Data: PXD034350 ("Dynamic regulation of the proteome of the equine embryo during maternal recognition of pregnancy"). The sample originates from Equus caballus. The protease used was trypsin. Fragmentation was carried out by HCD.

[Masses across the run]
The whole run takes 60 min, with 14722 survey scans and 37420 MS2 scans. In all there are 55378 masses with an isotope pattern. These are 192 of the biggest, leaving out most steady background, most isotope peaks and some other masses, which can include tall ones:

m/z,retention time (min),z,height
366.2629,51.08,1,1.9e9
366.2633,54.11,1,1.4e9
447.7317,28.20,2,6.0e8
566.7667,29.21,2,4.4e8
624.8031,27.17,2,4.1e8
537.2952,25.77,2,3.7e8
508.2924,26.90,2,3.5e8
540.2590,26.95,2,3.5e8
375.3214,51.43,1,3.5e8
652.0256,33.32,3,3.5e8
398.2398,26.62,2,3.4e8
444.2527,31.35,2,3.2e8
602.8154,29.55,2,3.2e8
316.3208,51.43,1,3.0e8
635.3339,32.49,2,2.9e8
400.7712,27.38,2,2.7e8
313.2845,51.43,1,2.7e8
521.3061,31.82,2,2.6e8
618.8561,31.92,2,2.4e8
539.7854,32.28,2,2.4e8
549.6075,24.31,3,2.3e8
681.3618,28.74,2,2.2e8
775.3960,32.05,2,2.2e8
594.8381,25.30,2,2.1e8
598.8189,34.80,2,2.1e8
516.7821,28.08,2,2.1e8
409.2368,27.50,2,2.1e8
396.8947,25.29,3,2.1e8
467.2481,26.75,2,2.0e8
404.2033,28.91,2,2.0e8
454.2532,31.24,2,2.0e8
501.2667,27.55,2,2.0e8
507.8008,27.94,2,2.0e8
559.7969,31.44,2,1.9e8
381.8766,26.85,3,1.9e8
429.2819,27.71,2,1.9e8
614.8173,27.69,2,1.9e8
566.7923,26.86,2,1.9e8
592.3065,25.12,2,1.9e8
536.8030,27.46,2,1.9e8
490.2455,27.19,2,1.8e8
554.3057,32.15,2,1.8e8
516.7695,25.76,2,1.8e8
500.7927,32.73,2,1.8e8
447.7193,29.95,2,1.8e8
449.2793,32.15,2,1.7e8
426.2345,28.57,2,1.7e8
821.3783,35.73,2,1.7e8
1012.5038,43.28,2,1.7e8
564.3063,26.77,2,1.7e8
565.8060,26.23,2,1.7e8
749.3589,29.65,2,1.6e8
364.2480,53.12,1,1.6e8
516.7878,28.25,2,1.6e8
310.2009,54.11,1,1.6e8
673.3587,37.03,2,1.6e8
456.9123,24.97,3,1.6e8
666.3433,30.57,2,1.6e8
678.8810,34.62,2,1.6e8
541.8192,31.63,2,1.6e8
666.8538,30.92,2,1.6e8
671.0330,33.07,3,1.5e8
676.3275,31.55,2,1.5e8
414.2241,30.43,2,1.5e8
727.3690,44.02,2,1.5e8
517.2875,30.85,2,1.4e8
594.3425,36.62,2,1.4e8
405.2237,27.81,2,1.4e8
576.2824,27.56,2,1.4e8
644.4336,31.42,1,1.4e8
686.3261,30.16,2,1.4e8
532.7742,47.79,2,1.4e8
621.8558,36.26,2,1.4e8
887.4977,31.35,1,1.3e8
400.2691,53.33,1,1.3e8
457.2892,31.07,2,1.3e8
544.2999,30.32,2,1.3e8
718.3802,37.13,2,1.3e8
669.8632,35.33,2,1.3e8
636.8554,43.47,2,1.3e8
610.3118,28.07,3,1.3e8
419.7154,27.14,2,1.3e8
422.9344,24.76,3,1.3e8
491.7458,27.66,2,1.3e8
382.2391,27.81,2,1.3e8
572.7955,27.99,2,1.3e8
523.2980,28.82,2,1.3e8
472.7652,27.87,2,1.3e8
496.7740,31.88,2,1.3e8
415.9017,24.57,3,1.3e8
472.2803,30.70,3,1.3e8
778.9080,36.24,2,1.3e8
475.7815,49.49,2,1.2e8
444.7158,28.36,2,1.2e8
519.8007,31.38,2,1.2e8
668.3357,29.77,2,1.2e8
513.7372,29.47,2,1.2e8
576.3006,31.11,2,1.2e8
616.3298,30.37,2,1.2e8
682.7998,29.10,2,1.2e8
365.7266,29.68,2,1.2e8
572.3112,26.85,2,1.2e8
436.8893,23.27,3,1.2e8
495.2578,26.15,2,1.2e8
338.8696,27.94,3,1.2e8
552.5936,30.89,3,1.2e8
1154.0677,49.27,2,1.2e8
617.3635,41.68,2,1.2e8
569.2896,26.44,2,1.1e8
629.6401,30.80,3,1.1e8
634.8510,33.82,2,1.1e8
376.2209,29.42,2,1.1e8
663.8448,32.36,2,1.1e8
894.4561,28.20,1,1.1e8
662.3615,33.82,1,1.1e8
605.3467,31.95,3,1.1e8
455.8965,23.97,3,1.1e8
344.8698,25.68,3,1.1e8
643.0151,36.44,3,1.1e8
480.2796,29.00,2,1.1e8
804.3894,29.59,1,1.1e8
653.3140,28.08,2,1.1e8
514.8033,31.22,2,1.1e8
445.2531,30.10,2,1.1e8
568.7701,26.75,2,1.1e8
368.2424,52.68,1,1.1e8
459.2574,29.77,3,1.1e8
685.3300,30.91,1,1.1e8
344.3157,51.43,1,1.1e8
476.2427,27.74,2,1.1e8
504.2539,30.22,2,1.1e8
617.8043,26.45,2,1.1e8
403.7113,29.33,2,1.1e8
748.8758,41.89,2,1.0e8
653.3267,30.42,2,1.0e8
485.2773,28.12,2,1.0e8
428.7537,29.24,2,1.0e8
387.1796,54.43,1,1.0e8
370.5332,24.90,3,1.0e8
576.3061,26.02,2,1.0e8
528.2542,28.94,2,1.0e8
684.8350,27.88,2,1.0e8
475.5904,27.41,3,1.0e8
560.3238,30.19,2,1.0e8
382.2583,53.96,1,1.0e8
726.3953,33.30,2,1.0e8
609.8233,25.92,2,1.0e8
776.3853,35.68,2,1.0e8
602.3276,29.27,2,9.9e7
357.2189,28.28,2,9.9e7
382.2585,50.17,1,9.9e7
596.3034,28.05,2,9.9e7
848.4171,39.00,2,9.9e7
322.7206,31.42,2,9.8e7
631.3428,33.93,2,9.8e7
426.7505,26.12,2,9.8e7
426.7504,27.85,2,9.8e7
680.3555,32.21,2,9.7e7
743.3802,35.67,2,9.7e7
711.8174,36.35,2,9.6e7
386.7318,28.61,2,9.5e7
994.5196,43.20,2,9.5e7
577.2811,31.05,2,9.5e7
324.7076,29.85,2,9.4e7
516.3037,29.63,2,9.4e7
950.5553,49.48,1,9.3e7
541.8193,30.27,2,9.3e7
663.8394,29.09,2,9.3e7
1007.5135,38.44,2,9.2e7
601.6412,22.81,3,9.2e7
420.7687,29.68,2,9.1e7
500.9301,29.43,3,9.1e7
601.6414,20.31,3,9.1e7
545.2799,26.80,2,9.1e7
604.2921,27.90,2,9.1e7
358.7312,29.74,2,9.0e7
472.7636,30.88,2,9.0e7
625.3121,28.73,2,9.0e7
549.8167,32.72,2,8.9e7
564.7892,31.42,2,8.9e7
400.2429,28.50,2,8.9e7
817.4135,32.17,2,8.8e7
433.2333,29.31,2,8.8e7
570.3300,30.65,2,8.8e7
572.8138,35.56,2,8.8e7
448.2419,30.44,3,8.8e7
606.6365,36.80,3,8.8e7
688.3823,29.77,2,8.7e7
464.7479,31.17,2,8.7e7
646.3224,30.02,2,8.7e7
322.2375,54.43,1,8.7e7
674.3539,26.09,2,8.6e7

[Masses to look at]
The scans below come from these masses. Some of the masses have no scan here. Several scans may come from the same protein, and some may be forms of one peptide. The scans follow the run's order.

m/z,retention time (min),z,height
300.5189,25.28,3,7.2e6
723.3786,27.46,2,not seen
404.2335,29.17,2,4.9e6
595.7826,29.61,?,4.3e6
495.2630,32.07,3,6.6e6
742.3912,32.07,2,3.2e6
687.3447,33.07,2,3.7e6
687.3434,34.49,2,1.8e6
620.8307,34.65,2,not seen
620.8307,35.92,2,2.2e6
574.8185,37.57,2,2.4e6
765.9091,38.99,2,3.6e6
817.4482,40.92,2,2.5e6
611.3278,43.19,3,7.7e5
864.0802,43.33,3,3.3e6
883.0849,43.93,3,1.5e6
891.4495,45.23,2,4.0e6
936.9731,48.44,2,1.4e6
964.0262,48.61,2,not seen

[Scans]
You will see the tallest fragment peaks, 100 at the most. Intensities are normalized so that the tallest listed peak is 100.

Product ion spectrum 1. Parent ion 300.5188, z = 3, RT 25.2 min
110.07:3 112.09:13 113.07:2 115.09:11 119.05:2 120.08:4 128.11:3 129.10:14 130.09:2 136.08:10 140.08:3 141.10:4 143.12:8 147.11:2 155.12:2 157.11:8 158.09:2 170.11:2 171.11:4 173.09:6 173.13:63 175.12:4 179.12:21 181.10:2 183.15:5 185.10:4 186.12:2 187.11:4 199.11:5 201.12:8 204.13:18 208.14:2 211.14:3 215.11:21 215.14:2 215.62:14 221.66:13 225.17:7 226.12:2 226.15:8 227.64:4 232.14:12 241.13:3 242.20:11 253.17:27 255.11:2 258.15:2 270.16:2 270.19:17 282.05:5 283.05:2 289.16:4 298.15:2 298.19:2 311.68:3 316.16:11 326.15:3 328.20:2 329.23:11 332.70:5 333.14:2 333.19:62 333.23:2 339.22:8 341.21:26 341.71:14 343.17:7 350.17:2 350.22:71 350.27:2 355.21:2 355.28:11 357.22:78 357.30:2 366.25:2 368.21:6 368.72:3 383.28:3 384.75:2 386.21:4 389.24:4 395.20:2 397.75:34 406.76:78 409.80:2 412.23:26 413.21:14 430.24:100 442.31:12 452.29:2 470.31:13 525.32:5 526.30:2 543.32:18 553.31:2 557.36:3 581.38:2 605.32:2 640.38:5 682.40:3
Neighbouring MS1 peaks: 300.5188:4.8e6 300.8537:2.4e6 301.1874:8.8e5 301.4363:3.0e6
Fragment annotation:
  112.09 imm(R-NH3)
  157.11 y1-H2O
  158.09 y1-NH3
  170.11 b3-H2O^2
  175.12 y1
  179.12 b3^2
  215.62 y4^2
  242.20 a2
  253.17 b2-NH3
  270.19 b2
  329.23 a3
  339.22 b3-H2O
  357.22 b3
  412.23 y4-H2O
  413.21 y4-NH3
  430.24 y4
  442.31 a4
  452.29 b4-H2O
  470.31 b4
  525.32 y5-H2O
  526.30 y5-NH3
  543.32 y5
ID: RISLASPR
ID confidence: 85%
Also possible: none in contention

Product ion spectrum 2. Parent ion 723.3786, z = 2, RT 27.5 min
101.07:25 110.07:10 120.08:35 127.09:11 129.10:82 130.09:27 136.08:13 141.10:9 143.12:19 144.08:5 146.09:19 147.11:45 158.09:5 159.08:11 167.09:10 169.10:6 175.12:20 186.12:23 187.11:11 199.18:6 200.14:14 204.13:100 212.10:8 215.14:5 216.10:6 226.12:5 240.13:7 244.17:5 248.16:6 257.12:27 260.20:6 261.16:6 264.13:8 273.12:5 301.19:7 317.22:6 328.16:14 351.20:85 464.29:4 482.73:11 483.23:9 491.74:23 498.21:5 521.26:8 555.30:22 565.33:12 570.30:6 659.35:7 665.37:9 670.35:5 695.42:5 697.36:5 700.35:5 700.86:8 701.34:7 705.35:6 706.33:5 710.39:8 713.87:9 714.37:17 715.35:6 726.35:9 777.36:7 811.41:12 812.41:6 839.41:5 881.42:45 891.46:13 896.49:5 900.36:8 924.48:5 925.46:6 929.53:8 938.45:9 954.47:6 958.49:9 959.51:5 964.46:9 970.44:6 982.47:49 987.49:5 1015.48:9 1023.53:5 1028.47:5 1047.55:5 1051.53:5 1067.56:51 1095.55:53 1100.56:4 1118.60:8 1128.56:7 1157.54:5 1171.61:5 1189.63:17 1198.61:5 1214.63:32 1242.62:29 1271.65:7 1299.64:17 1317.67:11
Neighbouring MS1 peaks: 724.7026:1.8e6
Fragment annotation:
  101.07 a1
  120.08 imm(F)
  129.10 y1-H2O
  130.09 y1-NH3
  147.11 y1
  186.12 y2-H2O
  187.11 y2-NH3
  204.13 y2
  212.10 internal PGG
  215.14 internal TI
  257.12 b2
  328.16 b3
  351.20 y3
  464.29 y4
  482.73 b10-H2O^2
  483.23 b10-NH3^2
  491.74 b10^2
  555.30 b5
  565.33 y5
  659.35 y13^2
  714.37 precursor-H2O^2
  881.42 b9
  891.46 y9
  964.46 b10-H2O
  982.47 b10
  1047.55 y10
  1067.56 a11
  1095.55 b11
  1118.60 y11
  1189.63 y12
  1214.63 a12
  1242.62 b12
  1271.65 a13
  1299.64 b13
ID: (+57.02)-AQAARPGGDTIFGK
ID confidence: 90%
Also possible: none in contention

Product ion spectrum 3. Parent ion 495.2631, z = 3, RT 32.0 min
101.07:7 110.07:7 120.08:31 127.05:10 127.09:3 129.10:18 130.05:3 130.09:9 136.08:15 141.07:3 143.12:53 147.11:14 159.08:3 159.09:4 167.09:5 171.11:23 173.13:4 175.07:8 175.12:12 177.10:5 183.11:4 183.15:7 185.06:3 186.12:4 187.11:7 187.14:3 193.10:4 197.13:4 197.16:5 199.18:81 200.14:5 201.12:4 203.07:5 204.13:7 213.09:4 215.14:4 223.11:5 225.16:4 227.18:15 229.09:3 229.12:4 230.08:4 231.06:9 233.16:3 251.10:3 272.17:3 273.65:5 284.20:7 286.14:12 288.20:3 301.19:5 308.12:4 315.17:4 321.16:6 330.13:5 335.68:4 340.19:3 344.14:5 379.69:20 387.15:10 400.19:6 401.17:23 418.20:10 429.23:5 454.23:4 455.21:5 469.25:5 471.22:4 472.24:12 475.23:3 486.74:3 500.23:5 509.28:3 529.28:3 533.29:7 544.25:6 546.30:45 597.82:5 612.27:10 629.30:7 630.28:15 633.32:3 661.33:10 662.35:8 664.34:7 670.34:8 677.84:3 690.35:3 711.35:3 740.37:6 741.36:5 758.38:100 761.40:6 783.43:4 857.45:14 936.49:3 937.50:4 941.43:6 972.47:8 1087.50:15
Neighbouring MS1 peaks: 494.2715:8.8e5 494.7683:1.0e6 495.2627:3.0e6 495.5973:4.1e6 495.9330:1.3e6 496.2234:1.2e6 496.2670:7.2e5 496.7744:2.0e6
Fragment annotation:
  129.10 y1-H2O
  130.09 y1-NH3
  143.12 internal IG-CO
  147.11 y1
  171.11 internal IG
  197.13 internal VP
  199.18 a2
  201.12 internal ID-CO
  203.07 internal DD-CO
  213.09 internal PD
  227.18 b2
  229.12 internal ID
  231.06 internal DD
  273.65 y5^2
  284.20 b3
  286.14 internal GID
  330.13 internal DDV
  344.14 internal IDD
  379.69 y7^2
  400.19 internal DARG
  401.17 internal GIDD
  429.23 y8^2
  486.74 y9^2
  529.28 y5-NH3
  544.25 y10^2
  546.30 y5
  612.27 internal PDARGD
  629.30 y12^2
  661.33 y6
  740.37 y7-H2O
  741.36 y7-NH3
  758.38 y7
  857.45 y8
  972.47 y9
  1087.50 y10
ID: LIGIDDVPDARGDK
ID confidence: 98%
Also possible: none in contention

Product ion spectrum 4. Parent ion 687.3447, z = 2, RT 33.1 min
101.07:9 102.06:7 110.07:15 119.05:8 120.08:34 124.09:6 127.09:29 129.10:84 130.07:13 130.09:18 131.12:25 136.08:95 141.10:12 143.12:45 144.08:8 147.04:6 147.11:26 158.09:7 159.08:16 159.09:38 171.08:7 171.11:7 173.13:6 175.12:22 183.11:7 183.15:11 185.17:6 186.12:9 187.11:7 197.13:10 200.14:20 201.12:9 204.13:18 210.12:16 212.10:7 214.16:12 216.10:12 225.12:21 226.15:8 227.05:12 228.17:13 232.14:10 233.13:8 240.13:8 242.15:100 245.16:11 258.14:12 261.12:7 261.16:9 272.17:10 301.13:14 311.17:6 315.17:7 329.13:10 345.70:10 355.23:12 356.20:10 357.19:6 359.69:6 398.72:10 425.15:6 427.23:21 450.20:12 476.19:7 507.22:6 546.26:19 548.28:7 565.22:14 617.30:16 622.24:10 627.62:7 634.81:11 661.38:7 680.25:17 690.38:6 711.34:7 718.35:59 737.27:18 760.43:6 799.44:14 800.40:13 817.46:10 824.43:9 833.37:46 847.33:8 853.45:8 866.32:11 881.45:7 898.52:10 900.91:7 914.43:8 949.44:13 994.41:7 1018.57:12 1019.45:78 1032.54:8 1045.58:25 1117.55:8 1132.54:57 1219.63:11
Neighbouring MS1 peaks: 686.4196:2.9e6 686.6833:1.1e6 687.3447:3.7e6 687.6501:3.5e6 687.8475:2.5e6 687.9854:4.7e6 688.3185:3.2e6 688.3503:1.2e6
Fragment annotation:
  101.07 imm(Q)
  158.09 y1-NH3
  159.09 imm(W)
  175.12 y1
  214.16 a2
  225.12 b2-NH3
  242.15 b2
  355.23 b3
  546.26 y4
  617.30 y5
  718.35 y6
  833.37 y7
  1019.45 y8
  1132.54 y9
ID: LQIWDTAGQE(+57.02)R
ID confidence: 65%
Also possible: none in contention

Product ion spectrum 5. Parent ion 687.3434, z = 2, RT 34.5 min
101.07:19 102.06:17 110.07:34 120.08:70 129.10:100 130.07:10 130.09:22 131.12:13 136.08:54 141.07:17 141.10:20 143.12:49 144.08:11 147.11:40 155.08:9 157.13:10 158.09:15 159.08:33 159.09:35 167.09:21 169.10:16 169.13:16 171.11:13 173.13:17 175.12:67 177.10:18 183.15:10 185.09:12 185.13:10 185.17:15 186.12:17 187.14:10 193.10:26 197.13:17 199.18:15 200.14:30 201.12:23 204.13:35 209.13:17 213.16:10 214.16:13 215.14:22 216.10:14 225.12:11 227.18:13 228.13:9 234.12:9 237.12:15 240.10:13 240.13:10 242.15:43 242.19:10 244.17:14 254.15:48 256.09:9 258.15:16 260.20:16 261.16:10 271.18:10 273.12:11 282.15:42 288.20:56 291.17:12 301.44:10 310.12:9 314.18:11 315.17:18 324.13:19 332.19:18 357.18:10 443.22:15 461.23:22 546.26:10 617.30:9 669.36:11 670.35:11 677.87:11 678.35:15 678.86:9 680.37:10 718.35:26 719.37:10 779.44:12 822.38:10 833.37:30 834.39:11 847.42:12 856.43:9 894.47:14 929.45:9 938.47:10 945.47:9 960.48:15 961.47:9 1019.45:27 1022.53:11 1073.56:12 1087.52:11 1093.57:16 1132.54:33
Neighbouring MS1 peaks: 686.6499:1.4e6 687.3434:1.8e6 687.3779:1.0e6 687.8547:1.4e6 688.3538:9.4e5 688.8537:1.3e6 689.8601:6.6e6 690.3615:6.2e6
Fragment annotation:
  101.07 imm(Q)
  158.09 y1-NH3
  159.09 imm(W)
  175.12 y1
  214.16 a2
  225.12 b2-NH3
  242.15 b2
  546.26 y4
  617.30 y5
  718.35 y6
  833.37 y7
  1019.45 y8
  1132.54 y9
ID: LQIWDTAGQE(+57.02)R
ID confidence: 65%
Also possible: none in contention

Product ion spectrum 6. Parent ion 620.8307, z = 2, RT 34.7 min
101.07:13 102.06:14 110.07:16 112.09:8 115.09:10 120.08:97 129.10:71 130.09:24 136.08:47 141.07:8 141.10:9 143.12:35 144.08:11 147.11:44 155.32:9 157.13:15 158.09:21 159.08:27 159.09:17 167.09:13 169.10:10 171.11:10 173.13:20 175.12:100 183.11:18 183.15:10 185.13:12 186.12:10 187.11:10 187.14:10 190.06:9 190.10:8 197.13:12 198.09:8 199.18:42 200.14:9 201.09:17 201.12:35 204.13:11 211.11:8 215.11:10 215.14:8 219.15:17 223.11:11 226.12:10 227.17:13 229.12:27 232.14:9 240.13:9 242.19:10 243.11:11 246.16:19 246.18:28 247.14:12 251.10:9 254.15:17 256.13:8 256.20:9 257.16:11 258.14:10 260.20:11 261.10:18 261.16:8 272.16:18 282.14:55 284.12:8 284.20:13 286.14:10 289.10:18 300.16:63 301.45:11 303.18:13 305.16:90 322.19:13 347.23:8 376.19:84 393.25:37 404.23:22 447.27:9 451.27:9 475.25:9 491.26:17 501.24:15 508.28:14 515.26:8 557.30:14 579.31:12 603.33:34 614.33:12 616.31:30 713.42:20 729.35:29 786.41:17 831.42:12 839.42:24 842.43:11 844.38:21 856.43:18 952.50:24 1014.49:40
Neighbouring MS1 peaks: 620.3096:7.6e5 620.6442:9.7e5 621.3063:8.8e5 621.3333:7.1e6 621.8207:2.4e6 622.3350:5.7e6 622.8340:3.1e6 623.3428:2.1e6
Against scan 3, the neutral mass is about 243.12 Da lighter. Shared peaks include that scan's b2 and b3. Shifted by that mass: scan 3's y7 to 515.26 (y4 here), y8 to 614.33 (y5 here), y9 to 729.35 (y6 here), y10 to 844.38 (y7 here).
Fragment annotation:
  112.09 imm(R-NH3)
  158.09 y1-NH3
  175.12 y1
  199.18 a2
  227.17 b2
  246.16 y2
  256.20 a3
  284.20 b3
  515.26 y4
  614.33 y5
  729.35 y6
  844.38 y7
  1014.49 y9
ID: LIGIDDVPD(+57.02)AR
ID confidence: 65%
Also possible: LIGIDD(+57.02)VPDAR [5%]
These differ only in where the modification sits.

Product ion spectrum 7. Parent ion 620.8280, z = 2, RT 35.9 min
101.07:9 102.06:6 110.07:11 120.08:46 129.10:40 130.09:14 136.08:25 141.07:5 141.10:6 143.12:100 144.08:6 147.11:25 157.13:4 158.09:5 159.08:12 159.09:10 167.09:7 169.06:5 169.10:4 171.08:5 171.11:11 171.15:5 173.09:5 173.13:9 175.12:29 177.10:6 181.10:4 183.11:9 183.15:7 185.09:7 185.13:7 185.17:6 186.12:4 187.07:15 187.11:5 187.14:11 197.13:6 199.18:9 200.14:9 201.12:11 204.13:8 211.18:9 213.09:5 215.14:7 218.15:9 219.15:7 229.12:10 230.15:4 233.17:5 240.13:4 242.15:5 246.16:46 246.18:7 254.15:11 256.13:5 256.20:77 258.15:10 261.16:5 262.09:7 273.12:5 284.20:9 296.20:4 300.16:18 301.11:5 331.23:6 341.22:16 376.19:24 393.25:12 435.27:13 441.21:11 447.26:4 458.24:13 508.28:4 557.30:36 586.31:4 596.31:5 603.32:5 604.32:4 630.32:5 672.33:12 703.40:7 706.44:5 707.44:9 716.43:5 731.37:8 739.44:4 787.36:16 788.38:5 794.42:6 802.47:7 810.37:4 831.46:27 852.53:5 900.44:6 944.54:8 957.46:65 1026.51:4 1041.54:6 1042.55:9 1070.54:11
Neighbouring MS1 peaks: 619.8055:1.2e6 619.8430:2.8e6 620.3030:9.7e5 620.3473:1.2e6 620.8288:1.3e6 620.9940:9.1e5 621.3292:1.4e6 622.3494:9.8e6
Fragment annotation:
  143.12 a1
  158.09 y1-NH3
  171.11 b1
  175.12 y1
  246.16 y2
  256.20 a2
  284.20 b2
  341.22 b3
  441.21 y4-NH3
  458.24 y4
  557.30 y5
  672.33 y6
  787.36 y7
  900.44 y8
  957.46 y9
  1070.54 y10
ID: (+57.02)-LIGIDDVPDAR
ID confidence: 85%
Also possible: none in contention

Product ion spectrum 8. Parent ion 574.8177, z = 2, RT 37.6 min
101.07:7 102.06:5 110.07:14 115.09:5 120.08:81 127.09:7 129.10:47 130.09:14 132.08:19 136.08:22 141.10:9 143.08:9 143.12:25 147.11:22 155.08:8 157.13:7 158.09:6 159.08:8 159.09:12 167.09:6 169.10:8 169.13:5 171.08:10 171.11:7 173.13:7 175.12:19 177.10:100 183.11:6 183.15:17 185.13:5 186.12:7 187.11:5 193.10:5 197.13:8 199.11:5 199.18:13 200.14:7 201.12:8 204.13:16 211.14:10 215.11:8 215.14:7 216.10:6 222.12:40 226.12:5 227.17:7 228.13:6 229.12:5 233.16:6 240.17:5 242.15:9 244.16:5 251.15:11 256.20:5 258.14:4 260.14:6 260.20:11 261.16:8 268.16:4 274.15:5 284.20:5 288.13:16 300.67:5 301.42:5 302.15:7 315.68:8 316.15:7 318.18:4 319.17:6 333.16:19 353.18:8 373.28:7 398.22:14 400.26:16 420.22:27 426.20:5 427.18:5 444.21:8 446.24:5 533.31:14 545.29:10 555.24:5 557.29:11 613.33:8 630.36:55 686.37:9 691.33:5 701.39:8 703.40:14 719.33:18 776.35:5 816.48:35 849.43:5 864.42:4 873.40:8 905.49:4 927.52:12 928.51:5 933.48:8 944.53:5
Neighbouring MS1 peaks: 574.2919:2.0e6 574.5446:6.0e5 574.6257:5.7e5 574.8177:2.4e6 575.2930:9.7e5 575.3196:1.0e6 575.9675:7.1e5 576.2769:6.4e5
Fragment annotation:
  101.07 imm(Q)
  120.08 imm(F)
  129.10 y1-H2O
  130.09 y1-NH3
  147.11 y1
  177.10 a1
  260.20 y2
  316.15 internal SDL
  333.16 b2
  373.28 y3
  444.21 internal LQSD
  446.24 b3
  686.37 y6-NH3
  703.40 y6
  776.35 b6
  816.48 y7
  927.52 y8-NH3
ID: (+57.02)-FQLQSDLLK
ID confidence: 75%
Also possible: none in contention

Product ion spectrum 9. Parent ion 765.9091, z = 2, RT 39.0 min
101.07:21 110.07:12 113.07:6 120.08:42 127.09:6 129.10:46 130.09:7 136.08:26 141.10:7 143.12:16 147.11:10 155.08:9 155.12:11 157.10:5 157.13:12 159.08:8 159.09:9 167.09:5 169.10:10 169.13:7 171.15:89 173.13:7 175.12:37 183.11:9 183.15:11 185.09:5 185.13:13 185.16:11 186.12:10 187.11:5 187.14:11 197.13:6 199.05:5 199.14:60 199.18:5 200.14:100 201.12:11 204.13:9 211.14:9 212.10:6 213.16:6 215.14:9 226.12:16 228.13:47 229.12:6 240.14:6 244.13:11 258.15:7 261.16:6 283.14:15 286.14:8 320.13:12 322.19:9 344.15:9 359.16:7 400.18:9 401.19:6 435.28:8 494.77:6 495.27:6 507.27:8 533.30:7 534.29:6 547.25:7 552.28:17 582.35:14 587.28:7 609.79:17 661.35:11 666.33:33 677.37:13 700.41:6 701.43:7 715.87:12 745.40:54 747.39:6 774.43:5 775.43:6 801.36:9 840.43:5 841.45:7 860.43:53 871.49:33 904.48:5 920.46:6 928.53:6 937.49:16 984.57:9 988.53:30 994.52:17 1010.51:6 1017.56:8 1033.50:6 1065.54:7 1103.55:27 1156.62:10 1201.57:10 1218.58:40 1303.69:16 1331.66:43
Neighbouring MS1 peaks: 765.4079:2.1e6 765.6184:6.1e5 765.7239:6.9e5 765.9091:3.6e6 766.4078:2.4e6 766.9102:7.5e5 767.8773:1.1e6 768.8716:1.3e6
Fragment annotation:
  101.07 a1
  120.08 imm(F)
  129.10 y1-H2O
  130.09 y1-NH3
  147.11 y1
  200.14 a2
  228.13 b2
  258.15 y2-H2O
  286.14 internal GDL
  320.13 internal FGD
  533.30 y5
  547.25 b5
  661.35 y7
  774.43 y8
  871.49 y9
  984.57 y10
  1156.62 y12
  1303.69 y13
ID: (+57.02)-AVFGDLPLGAGTVEK
ID confidence: 70%
Also possible: none in contention

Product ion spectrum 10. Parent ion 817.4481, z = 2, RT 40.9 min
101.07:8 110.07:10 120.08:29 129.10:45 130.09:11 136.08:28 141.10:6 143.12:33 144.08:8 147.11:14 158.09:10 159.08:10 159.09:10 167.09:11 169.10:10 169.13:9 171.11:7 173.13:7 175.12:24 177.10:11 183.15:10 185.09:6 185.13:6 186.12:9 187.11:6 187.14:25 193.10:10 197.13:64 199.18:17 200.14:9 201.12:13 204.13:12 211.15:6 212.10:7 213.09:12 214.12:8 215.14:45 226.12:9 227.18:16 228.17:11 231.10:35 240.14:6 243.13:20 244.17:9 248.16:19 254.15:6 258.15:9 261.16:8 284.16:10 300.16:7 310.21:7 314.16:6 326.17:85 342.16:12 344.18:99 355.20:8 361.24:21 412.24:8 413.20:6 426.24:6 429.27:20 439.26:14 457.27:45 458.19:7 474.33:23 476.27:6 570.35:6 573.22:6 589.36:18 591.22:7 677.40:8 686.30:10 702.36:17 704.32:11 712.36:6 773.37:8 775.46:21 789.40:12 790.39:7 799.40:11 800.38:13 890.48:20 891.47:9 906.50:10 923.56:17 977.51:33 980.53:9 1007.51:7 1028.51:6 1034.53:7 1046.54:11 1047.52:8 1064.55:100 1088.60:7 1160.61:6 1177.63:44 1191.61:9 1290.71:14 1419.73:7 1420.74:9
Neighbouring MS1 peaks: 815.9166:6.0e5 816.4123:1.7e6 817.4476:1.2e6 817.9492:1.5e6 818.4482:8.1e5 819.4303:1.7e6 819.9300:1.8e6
Fragment annotation:
  129.10 y1-H2O
  130.09 y1-NH3
  147.11 y1
  169.10 internal SV-H2O
  173.13 internal LS-CO
  187.11 internal SV
  187.14 a2
  197.13 b2-H2O
  199.18 internal LL-CO
  201.12 internal LS
  213.09 internal TE-H2O
  215.14 b2
  227.18 internal LL
  231.10 internal TE
  243.13 internal EL
  248.16 y2
  326.17 b3-H2O
  344.18 b3
  361.24 y3
  429.27 a4
  439.26 b4-H2O
  457.27 b4
  474.33 y4
  570.35 b5
  775.46 y7
  890.48 y8
  977.51 y9
  1046.54 y10-H2O
  1047.52 y10-NH3
  1064.55 y10
  1160.61 y11-NH3
  1177.63 y11
  1290.71 y12
ID: ITELLSSDSVDLLTK
ID confidence: 99%
Also possible: none in contention

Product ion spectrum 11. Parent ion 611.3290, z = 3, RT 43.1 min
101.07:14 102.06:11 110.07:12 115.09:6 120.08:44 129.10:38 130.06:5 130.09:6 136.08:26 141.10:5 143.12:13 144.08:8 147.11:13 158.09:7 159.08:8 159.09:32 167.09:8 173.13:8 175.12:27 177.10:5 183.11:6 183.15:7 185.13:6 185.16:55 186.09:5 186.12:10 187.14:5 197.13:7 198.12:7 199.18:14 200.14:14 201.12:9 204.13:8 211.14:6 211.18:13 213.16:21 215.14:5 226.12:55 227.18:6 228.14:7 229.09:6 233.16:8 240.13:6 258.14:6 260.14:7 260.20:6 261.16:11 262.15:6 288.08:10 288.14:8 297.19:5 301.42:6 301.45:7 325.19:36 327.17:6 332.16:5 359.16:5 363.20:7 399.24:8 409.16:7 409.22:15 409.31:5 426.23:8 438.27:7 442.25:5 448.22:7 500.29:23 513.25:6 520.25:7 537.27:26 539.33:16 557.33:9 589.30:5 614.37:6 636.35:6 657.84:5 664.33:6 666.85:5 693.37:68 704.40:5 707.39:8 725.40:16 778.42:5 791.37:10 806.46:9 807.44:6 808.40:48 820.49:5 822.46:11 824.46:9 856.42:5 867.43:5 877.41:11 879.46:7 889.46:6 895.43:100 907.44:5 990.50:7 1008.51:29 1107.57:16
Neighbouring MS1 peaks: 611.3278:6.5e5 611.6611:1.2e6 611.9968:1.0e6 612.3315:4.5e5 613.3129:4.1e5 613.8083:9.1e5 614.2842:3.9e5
Fragment annotation:
  101.07 imm(Q)
  120.08 imm(F)
  158.09 y1-NH3
  159.09 imm(W)
  173.13 internal LS-CO
  175.12 y1
  183.11 internal LS-H2O
  185.16 a2
  198.12 internal PQ-CO
  200.14 internal QV-CO
  201.12 internal LS
  213.16 b2
  226.12 internal PQ
  228.14 internal QV
  260.14 y4-H2O^2
  262.15 y2
  288.14 internal WT
  325.19 internal PQV
  327.17 internal TPQ
  399.24 b3
  409.22 y3
  426.23 internal TPQV
  438.27 internal PQVL
  448.22 y8^2
  500.29 b4
  513.25 internal WTPQ
  520.25 y4-NH3
  537.27 y4
  636.35 y5
  657.84 y12-H2O^2
  666.85 y12^2
  693.37 y6
  707.39 b6-H2O
  725.40 b6
  791.37 y7-NH3
  806.46 b7-H2O
  807.44 b7-NH3
  808.40 y7
  824.46 b7
  877.41 y8-H2O
  895.43 y8
  990.50 y9-H2O
  1008.51 y9
  1107.57 y10
ID: VLWTPQVLSN(+0.98)GVQFSR
ID confidence: 99%
Also possible: none in contention

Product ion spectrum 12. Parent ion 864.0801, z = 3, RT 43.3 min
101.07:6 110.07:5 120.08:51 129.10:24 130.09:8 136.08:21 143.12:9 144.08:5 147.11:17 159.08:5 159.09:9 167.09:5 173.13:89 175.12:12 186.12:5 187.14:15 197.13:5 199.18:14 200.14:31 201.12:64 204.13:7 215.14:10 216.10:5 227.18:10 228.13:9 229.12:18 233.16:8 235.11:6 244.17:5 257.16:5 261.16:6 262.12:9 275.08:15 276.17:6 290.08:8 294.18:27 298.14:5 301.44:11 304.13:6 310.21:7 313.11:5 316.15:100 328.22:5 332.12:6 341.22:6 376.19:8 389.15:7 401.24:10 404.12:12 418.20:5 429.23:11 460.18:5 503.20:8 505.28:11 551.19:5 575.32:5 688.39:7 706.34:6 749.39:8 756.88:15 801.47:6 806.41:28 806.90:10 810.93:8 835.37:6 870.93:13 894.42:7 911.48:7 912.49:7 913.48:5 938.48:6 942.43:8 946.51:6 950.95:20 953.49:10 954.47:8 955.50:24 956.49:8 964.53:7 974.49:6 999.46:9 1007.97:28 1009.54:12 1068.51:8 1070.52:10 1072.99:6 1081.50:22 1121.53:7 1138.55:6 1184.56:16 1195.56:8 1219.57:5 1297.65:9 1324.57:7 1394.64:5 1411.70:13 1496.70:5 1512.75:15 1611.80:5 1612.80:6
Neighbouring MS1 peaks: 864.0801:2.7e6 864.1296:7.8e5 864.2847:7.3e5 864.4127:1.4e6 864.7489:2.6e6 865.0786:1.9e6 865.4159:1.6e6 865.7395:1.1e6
Fragment annotation:
  120.08 imm(F)
  129.10 y1-H2O
  130.09 y1-NH3
  136.08 imm(Y)
  147.11 y1
  173.13 a2
  197.13 y3^2
  200.14 internal NL-CO
  201.12 b2
  216.10 internal TN
  228.13 internal NL
  229.12 internal LD
  233.16 internal LF-CO
  261.16 internal LF
  262.12 internal FN
  275.08 internal NC(+57.02)
  276.17 y2-H2O
  290.08 internal C(+57.02)E
  294.18 y2
  298.14 b3-H2O
  316.15 b3
  376.19 internal DLF
  389.15 internal C(+57.02)EV
  401.24 a4
  404.12 internal NC(+57.02)E
  429.23 b4
  551.19 internal FNC(+57.02)E
  706.34 y11^2
  756.88 y12^2
  806.41 y13^2
  870.93 y14^2
  938.48 y7-NH3
  942.43 y15-NH3^2
  950.95 y15^2
  955.50 y7
  999.46 y16-NH3^2
  1007.97 y16^2
  1070.52 y8
  1072.99 y17-NH3^2
  1081.50 y17^2
  1184.56 y9
  1195.56 y19^2
  1297.65 y10
  1411.70 y11
  1512.75 y12
  1611.80 y13
  1612.80 y13 iso1
ID: SLDLFNC(+57.02)EVTNLNDYRENVFK
ID confidence: 99%
Also possible: none in contention

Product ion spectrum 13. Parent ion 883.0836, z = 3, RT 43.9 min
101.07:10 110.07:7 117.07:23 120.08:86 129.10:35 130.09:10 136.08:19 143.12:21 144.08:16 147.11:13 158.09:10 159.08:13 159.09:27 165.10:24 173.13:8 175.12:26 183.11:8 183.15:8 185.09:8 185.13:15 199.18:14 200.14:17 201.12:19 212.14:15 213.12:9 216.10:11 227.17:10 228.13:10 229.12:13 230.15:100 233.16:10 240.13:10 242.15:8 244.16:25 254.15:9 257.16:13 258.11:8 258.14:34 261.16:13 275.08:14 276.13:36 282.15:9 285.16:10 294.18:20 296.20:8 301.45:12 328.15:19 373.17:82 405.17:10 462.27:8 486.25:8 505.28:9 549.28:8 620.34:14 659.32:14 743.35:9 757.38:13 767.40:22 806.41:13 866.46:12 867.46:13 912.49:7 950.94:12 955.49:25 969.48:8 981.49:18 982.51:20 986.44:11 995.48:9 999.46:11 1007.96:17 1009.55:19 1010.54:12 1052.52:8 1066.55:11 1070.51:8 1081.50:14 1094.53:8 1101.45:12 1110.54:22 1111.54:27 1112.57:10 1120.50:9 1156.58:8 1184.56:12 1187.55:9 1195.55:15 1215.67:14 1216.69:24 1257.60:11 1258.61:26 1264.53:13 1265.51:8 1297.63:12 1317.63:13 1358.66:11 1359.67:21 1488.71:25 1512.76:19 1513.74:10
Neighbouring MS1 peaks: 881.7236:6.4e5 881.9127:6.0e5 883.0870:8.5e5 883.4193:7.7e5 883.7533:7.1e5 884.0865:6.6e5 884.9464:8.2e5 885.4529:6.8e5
Compared with scan 12, this peptide measures about 57.01 Da heavier. Recurring here: scan 12's y9, y10, y12, y13^2, y15^2, y16^2, y17^2 and y19^2. Moved by the same mass: scan 12's b4 to 486.25.
Fragment annotation:
  117.07 a1
  120.08 imm(F)
  129.10 y1-H2O
  130.09 y1-NH3
  136.08 imm(Y)
  147.11 y1
  230.15 a2
  240.13 b2-H2O
  254.15 y4^2
  258.14 b2
  294.18 y2
  373.17 b3
  486.25 b4
  806.41 y13^2
  950.94 y15^2
  955.49 y7
  999.46 y16-NH3^2
  1007.96 y16^2
  1052.52 y8-H2O
  1070.51 y8
  1081.50 y17^2
  1184.56 y9
  1195.55 y19^2
  1297.63 y10
  1512.76 y12
ID: (+57.02)-SLDLFNC(+57.02)EVTNLNDYRENVFK
ID confidence: 70%
Also possible: none in contention

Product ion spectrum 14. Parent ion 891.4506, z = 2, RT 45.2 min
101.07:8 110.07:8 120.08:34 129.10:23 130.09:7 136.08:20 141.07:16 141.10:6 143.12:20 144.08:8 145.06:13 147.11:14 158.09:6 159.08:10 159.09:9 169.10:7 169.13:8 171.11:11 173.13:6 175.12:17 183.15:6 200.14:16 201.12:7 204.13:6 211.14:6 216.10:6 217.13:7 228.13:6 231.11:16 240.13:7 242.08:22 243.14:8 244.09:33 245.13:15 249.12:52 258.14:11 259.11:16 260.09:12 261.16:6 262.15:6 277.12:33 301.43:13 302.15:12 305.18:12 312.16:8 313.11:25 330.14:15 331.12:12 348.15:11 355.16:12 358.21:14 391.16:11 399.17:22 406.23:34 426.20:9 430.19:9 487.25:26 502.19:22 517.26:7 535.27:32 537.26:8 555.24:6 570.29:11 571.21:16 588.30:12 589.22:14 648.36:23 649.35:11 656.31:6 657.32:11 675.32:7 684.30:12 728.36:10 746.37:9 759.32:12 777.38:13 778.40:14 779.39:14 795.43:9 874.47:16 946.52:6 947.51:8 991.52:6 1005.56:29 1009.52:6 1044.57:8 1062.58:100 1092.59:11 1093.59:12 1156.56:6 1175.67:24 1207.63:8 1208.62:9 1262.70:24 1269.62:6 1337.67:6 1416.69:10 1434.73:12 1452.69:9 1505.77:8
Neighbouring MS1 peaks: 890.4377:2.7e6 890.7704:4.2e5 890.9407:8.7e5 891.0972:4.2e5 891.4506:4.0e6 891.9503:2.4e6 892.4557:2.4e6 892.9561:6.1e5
Fragment annotation:
  120.08 imm(F)
  129.10 y1-H2O
  130.09 y1-NH3
  141.07 internal SA-H2O
  143.12 internal LG-CO
  147.11 y1
  159.08 internal SA
  171.11 internal LG
  183.15 internal IP-CO
  200.14 y2-H2O
  201.12 y2-NH3
  211.14 internal IP
  216.10 internal AD(+57.02)-CO
  217.13 internal PF-CO
  240.13 internal SLG-H2O
  242.08 internal D(+57.02)S-H2O
  244.09 internal AD(+57.02)
  245.13 internal PF
  249.12 a2
  258.14 internal SLG
  259.11 b2-H2O
  260.09 internal D(+57.02)S
  261.16 internal FL
  277.12 b2
  305.18 y3
  313.11 internal AD(+57.02)S-H2O
  330.14 b3-H2O
  331.12 internal AD(+57.02)S
  348.15 b3
  358.21 internal IPF
  391.16 internal FAD(+57.02)
  406.23 y4
  430.19 internal D(+57.02)SLG
  487.25 internal PFLE
  502.19 b4-H2O
  517.26 y5-H2O
  535.27 y5
  589.22 b5-H2O
  648.36 y6
  759.32 b7-H2O
  778.40 y7-NH3
  795.43 y7
  874.47 y8-H2O
  1005.56 y9
  1044.57 y10-H2O
  1062.58 y10
  1175.67 y11
  1262.70 y12
  1505.77 y14
ID: EFAD(+57.02)SLGIPFLETSAK
ID confidence: 90%
Also possible: none in contention

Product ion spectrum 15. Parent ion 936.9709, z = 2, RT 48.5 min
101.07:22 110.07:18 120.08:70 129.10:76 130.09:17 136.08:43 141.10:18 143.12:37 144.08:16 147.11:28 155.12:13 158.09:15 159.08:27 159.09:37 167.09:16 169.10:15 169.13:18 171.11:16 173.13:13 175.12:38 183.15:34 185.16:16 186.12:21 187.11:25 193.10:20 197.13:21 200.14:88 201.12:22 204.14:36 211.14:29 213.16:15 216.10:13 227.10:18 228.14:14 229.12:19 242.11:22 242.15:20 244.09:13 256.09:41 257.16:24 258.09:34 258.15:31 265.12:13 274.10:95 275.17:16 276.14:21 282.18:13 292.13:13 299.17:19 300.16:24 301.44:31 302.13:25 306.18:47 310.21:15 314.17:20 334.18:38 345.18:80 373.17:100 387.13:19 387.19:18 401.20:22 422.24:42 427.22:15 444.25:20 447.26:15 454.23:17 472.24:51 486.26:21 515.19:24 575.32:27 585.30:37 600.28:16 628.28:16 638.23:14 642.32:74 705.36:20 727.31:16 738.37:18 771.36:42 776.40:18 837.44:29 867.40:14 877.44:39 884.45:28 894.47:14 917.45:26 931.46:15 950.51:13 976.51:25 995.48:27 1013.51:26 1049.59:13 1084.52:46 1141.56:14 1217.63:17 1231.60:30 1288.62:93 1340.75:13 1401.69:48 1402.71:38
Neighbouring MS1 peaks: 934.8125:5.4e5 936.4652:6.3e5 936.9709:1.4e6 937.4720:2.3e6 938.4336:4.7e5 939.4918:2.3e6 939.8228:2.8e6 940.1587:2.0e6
Fragment annotation:
  101.07 imm(Q)
  120.08 imm(F)
  129.10 y1-H2O
  130.09 y1-NH3
  136.08 imm(Y)
  147.11 y1
  159.08 b2
  256.09 b3-H2O
  257.16 y2-H2O
  258.15 y2-NH3
  274.10 b3
  275.17 y2
  276.14 internal GFA
  300.16 internal LEG
  302.13 internal SDV
  314.17 internal DVV
  345.18 a4
  373.17 b4
  401.20 internal SDVV
  422.24 y3
  444.25 a5
  454.23 b5-H2O
  472.24 b5
  585.30 y4
  642.32 y5
  771.36 y6
  884.45 y7
  995.48 y8-H2O
  1013.51 y8
  1084.52 y9
  1231.60 b12
  1288.62 b13
  1401.69 y12
ID: ASDVVLGFAELEGYFQK
ID confidence: 99%
Also possible: none in contention

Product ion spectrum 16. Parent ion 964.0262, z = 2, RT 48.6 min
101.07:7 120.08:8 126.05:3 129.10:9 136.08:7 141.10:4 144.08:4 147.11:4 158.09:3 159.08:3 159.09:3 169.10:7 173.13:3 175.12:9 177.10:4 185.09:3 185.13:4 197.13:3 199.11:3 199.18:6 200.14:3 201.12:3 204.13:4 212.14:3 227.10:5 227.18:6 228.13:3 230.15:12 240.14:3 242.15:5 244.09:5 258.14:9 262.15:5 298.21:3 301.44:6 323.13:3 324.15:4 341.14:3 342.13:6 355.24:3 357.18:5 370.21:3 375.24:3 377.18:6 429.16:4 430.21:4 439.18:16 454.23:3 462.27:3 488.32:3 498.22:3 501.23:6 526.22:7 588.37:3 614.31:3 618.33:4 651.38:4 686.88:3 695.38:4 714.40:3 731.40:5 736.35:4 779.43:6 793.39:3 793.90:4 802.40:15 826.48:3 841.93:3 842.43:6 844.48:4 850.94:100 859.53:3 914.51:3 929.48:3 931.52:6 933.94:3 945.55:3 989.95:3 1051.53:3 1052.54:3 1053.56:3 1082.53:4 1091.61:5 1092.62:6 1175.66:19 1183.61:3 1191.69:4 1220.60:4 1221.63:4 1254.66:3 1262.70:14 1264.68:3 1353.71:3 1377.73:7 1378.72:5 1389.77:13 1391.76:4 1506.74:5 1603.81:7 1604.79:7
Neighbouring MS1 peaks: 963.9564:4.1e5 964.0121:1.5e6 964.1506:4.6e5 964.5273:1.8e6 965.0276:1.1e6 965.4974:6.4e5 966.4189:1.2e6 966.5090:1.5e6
Fragment annotation:
  101.07 imm(Q)
  136.08 imm(Y)
  158.09 y1-NH3
  159.09 imm(W)
  173.13 internal LS-CO
  175.12 y1
  185.09 internal SP
  199.11 internal PE-CO
  199.18 a2
  201.12 internal LS
  227.10 internal PE
  227.18 b2
  262.15 y2
  324.15 internal PPE
  342.13 internal PED
  375.24 y3
  429.16 internal PEDS
  439.18 internal PPED
  488.32 y4
  526.22 internal PPEDS
  651.38 y5
  779.43 y6
  793.39 y13-H2O^2
  793.90 y13-NH3^2
  802.40 y13^2
  841.93 y14-H2O^2
  842.43 y14-NH3^2
  850.94 y14^2
  1175.66 y9
  1262.70 y10
  1377.73 y11
  1506.74 y12
  1603.81 y13
ID: LLPPEDSPLWQYLLSR
ID confidence: 90%
Also possible: none in contention

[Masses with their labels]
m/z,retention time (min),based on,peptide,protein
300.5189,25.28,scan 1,RISLASPR,LRBA
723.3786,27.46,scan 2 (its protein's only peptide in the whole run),(+57.02)-AQAARPGGDTIFGK,HINT1 (rests on one peptide)
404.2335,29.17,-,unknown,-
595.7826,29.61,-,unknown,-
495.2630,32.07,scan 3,LIGIDDVPDARGDK,DAB2
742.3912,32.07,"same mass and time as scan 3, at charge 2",LIGIDDVPDARGDK,DAB2
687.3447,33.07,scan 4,LQIWDTAGQE(+57.02)R (uncertain),"RAB1B, if the peptide is right"
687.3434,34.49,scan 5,LQIWDTAGQE(+57.02)R (uncertain),"RAB1B, if the peptide is right"
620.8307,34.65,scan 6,LIGIDDVPD(+57.02)AR (uncertain),"DAB2, if the peptide is right"
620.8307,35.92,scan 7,(+57.02)-LIGIDDVPDAR,DAB2
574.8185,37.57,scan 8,(+57.02)-FQLQSDLLK (uncertain),"GALM, if the peptide is right"
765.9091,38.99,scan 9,(+57.02)-AVFGDLPLGAGTVEK (uncertain),"GALM, if the peptide is right"
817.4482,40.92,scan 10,ITELLSSDSVDLLTK,SERPINB6
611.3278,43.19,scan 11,VLWTPQVLSN(+0.98)GVQFSR,GALM
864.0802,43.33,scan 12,SLDLFNC(+57.02)EVTNLNDYRENVFK,ANP32A
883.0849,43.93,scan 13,(+57.02)-SLDLFNC(+57.02)EVTNLNDYRENVFK (uncertain),"ANP32A, if the peptide is right"
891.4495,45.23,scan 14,EFAD(+57.02)SLGIPFLETSAK,RAB1B
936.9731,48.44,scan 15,ASDVVLGFAELEGYFQK,GALM
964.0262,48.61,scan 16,LLPPEDSPLWQYLLSR,COMTD1

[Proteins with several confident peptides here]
- Scans 3 and 7: 2 peptides of DAB adaptor protein 2 (DAB2, A0A9L0RRQ4). These scans cover residues 90-103 of its 801 residues. Scan 6 may belong here too.
- Scans 11 and 15: 2 peptides of Galactose mutarotase (GALM, A0A9L0SBB2). These scans cover residues 138-154 and 202-217 of its 428 residues. Scans 8 and 9 may belong here too.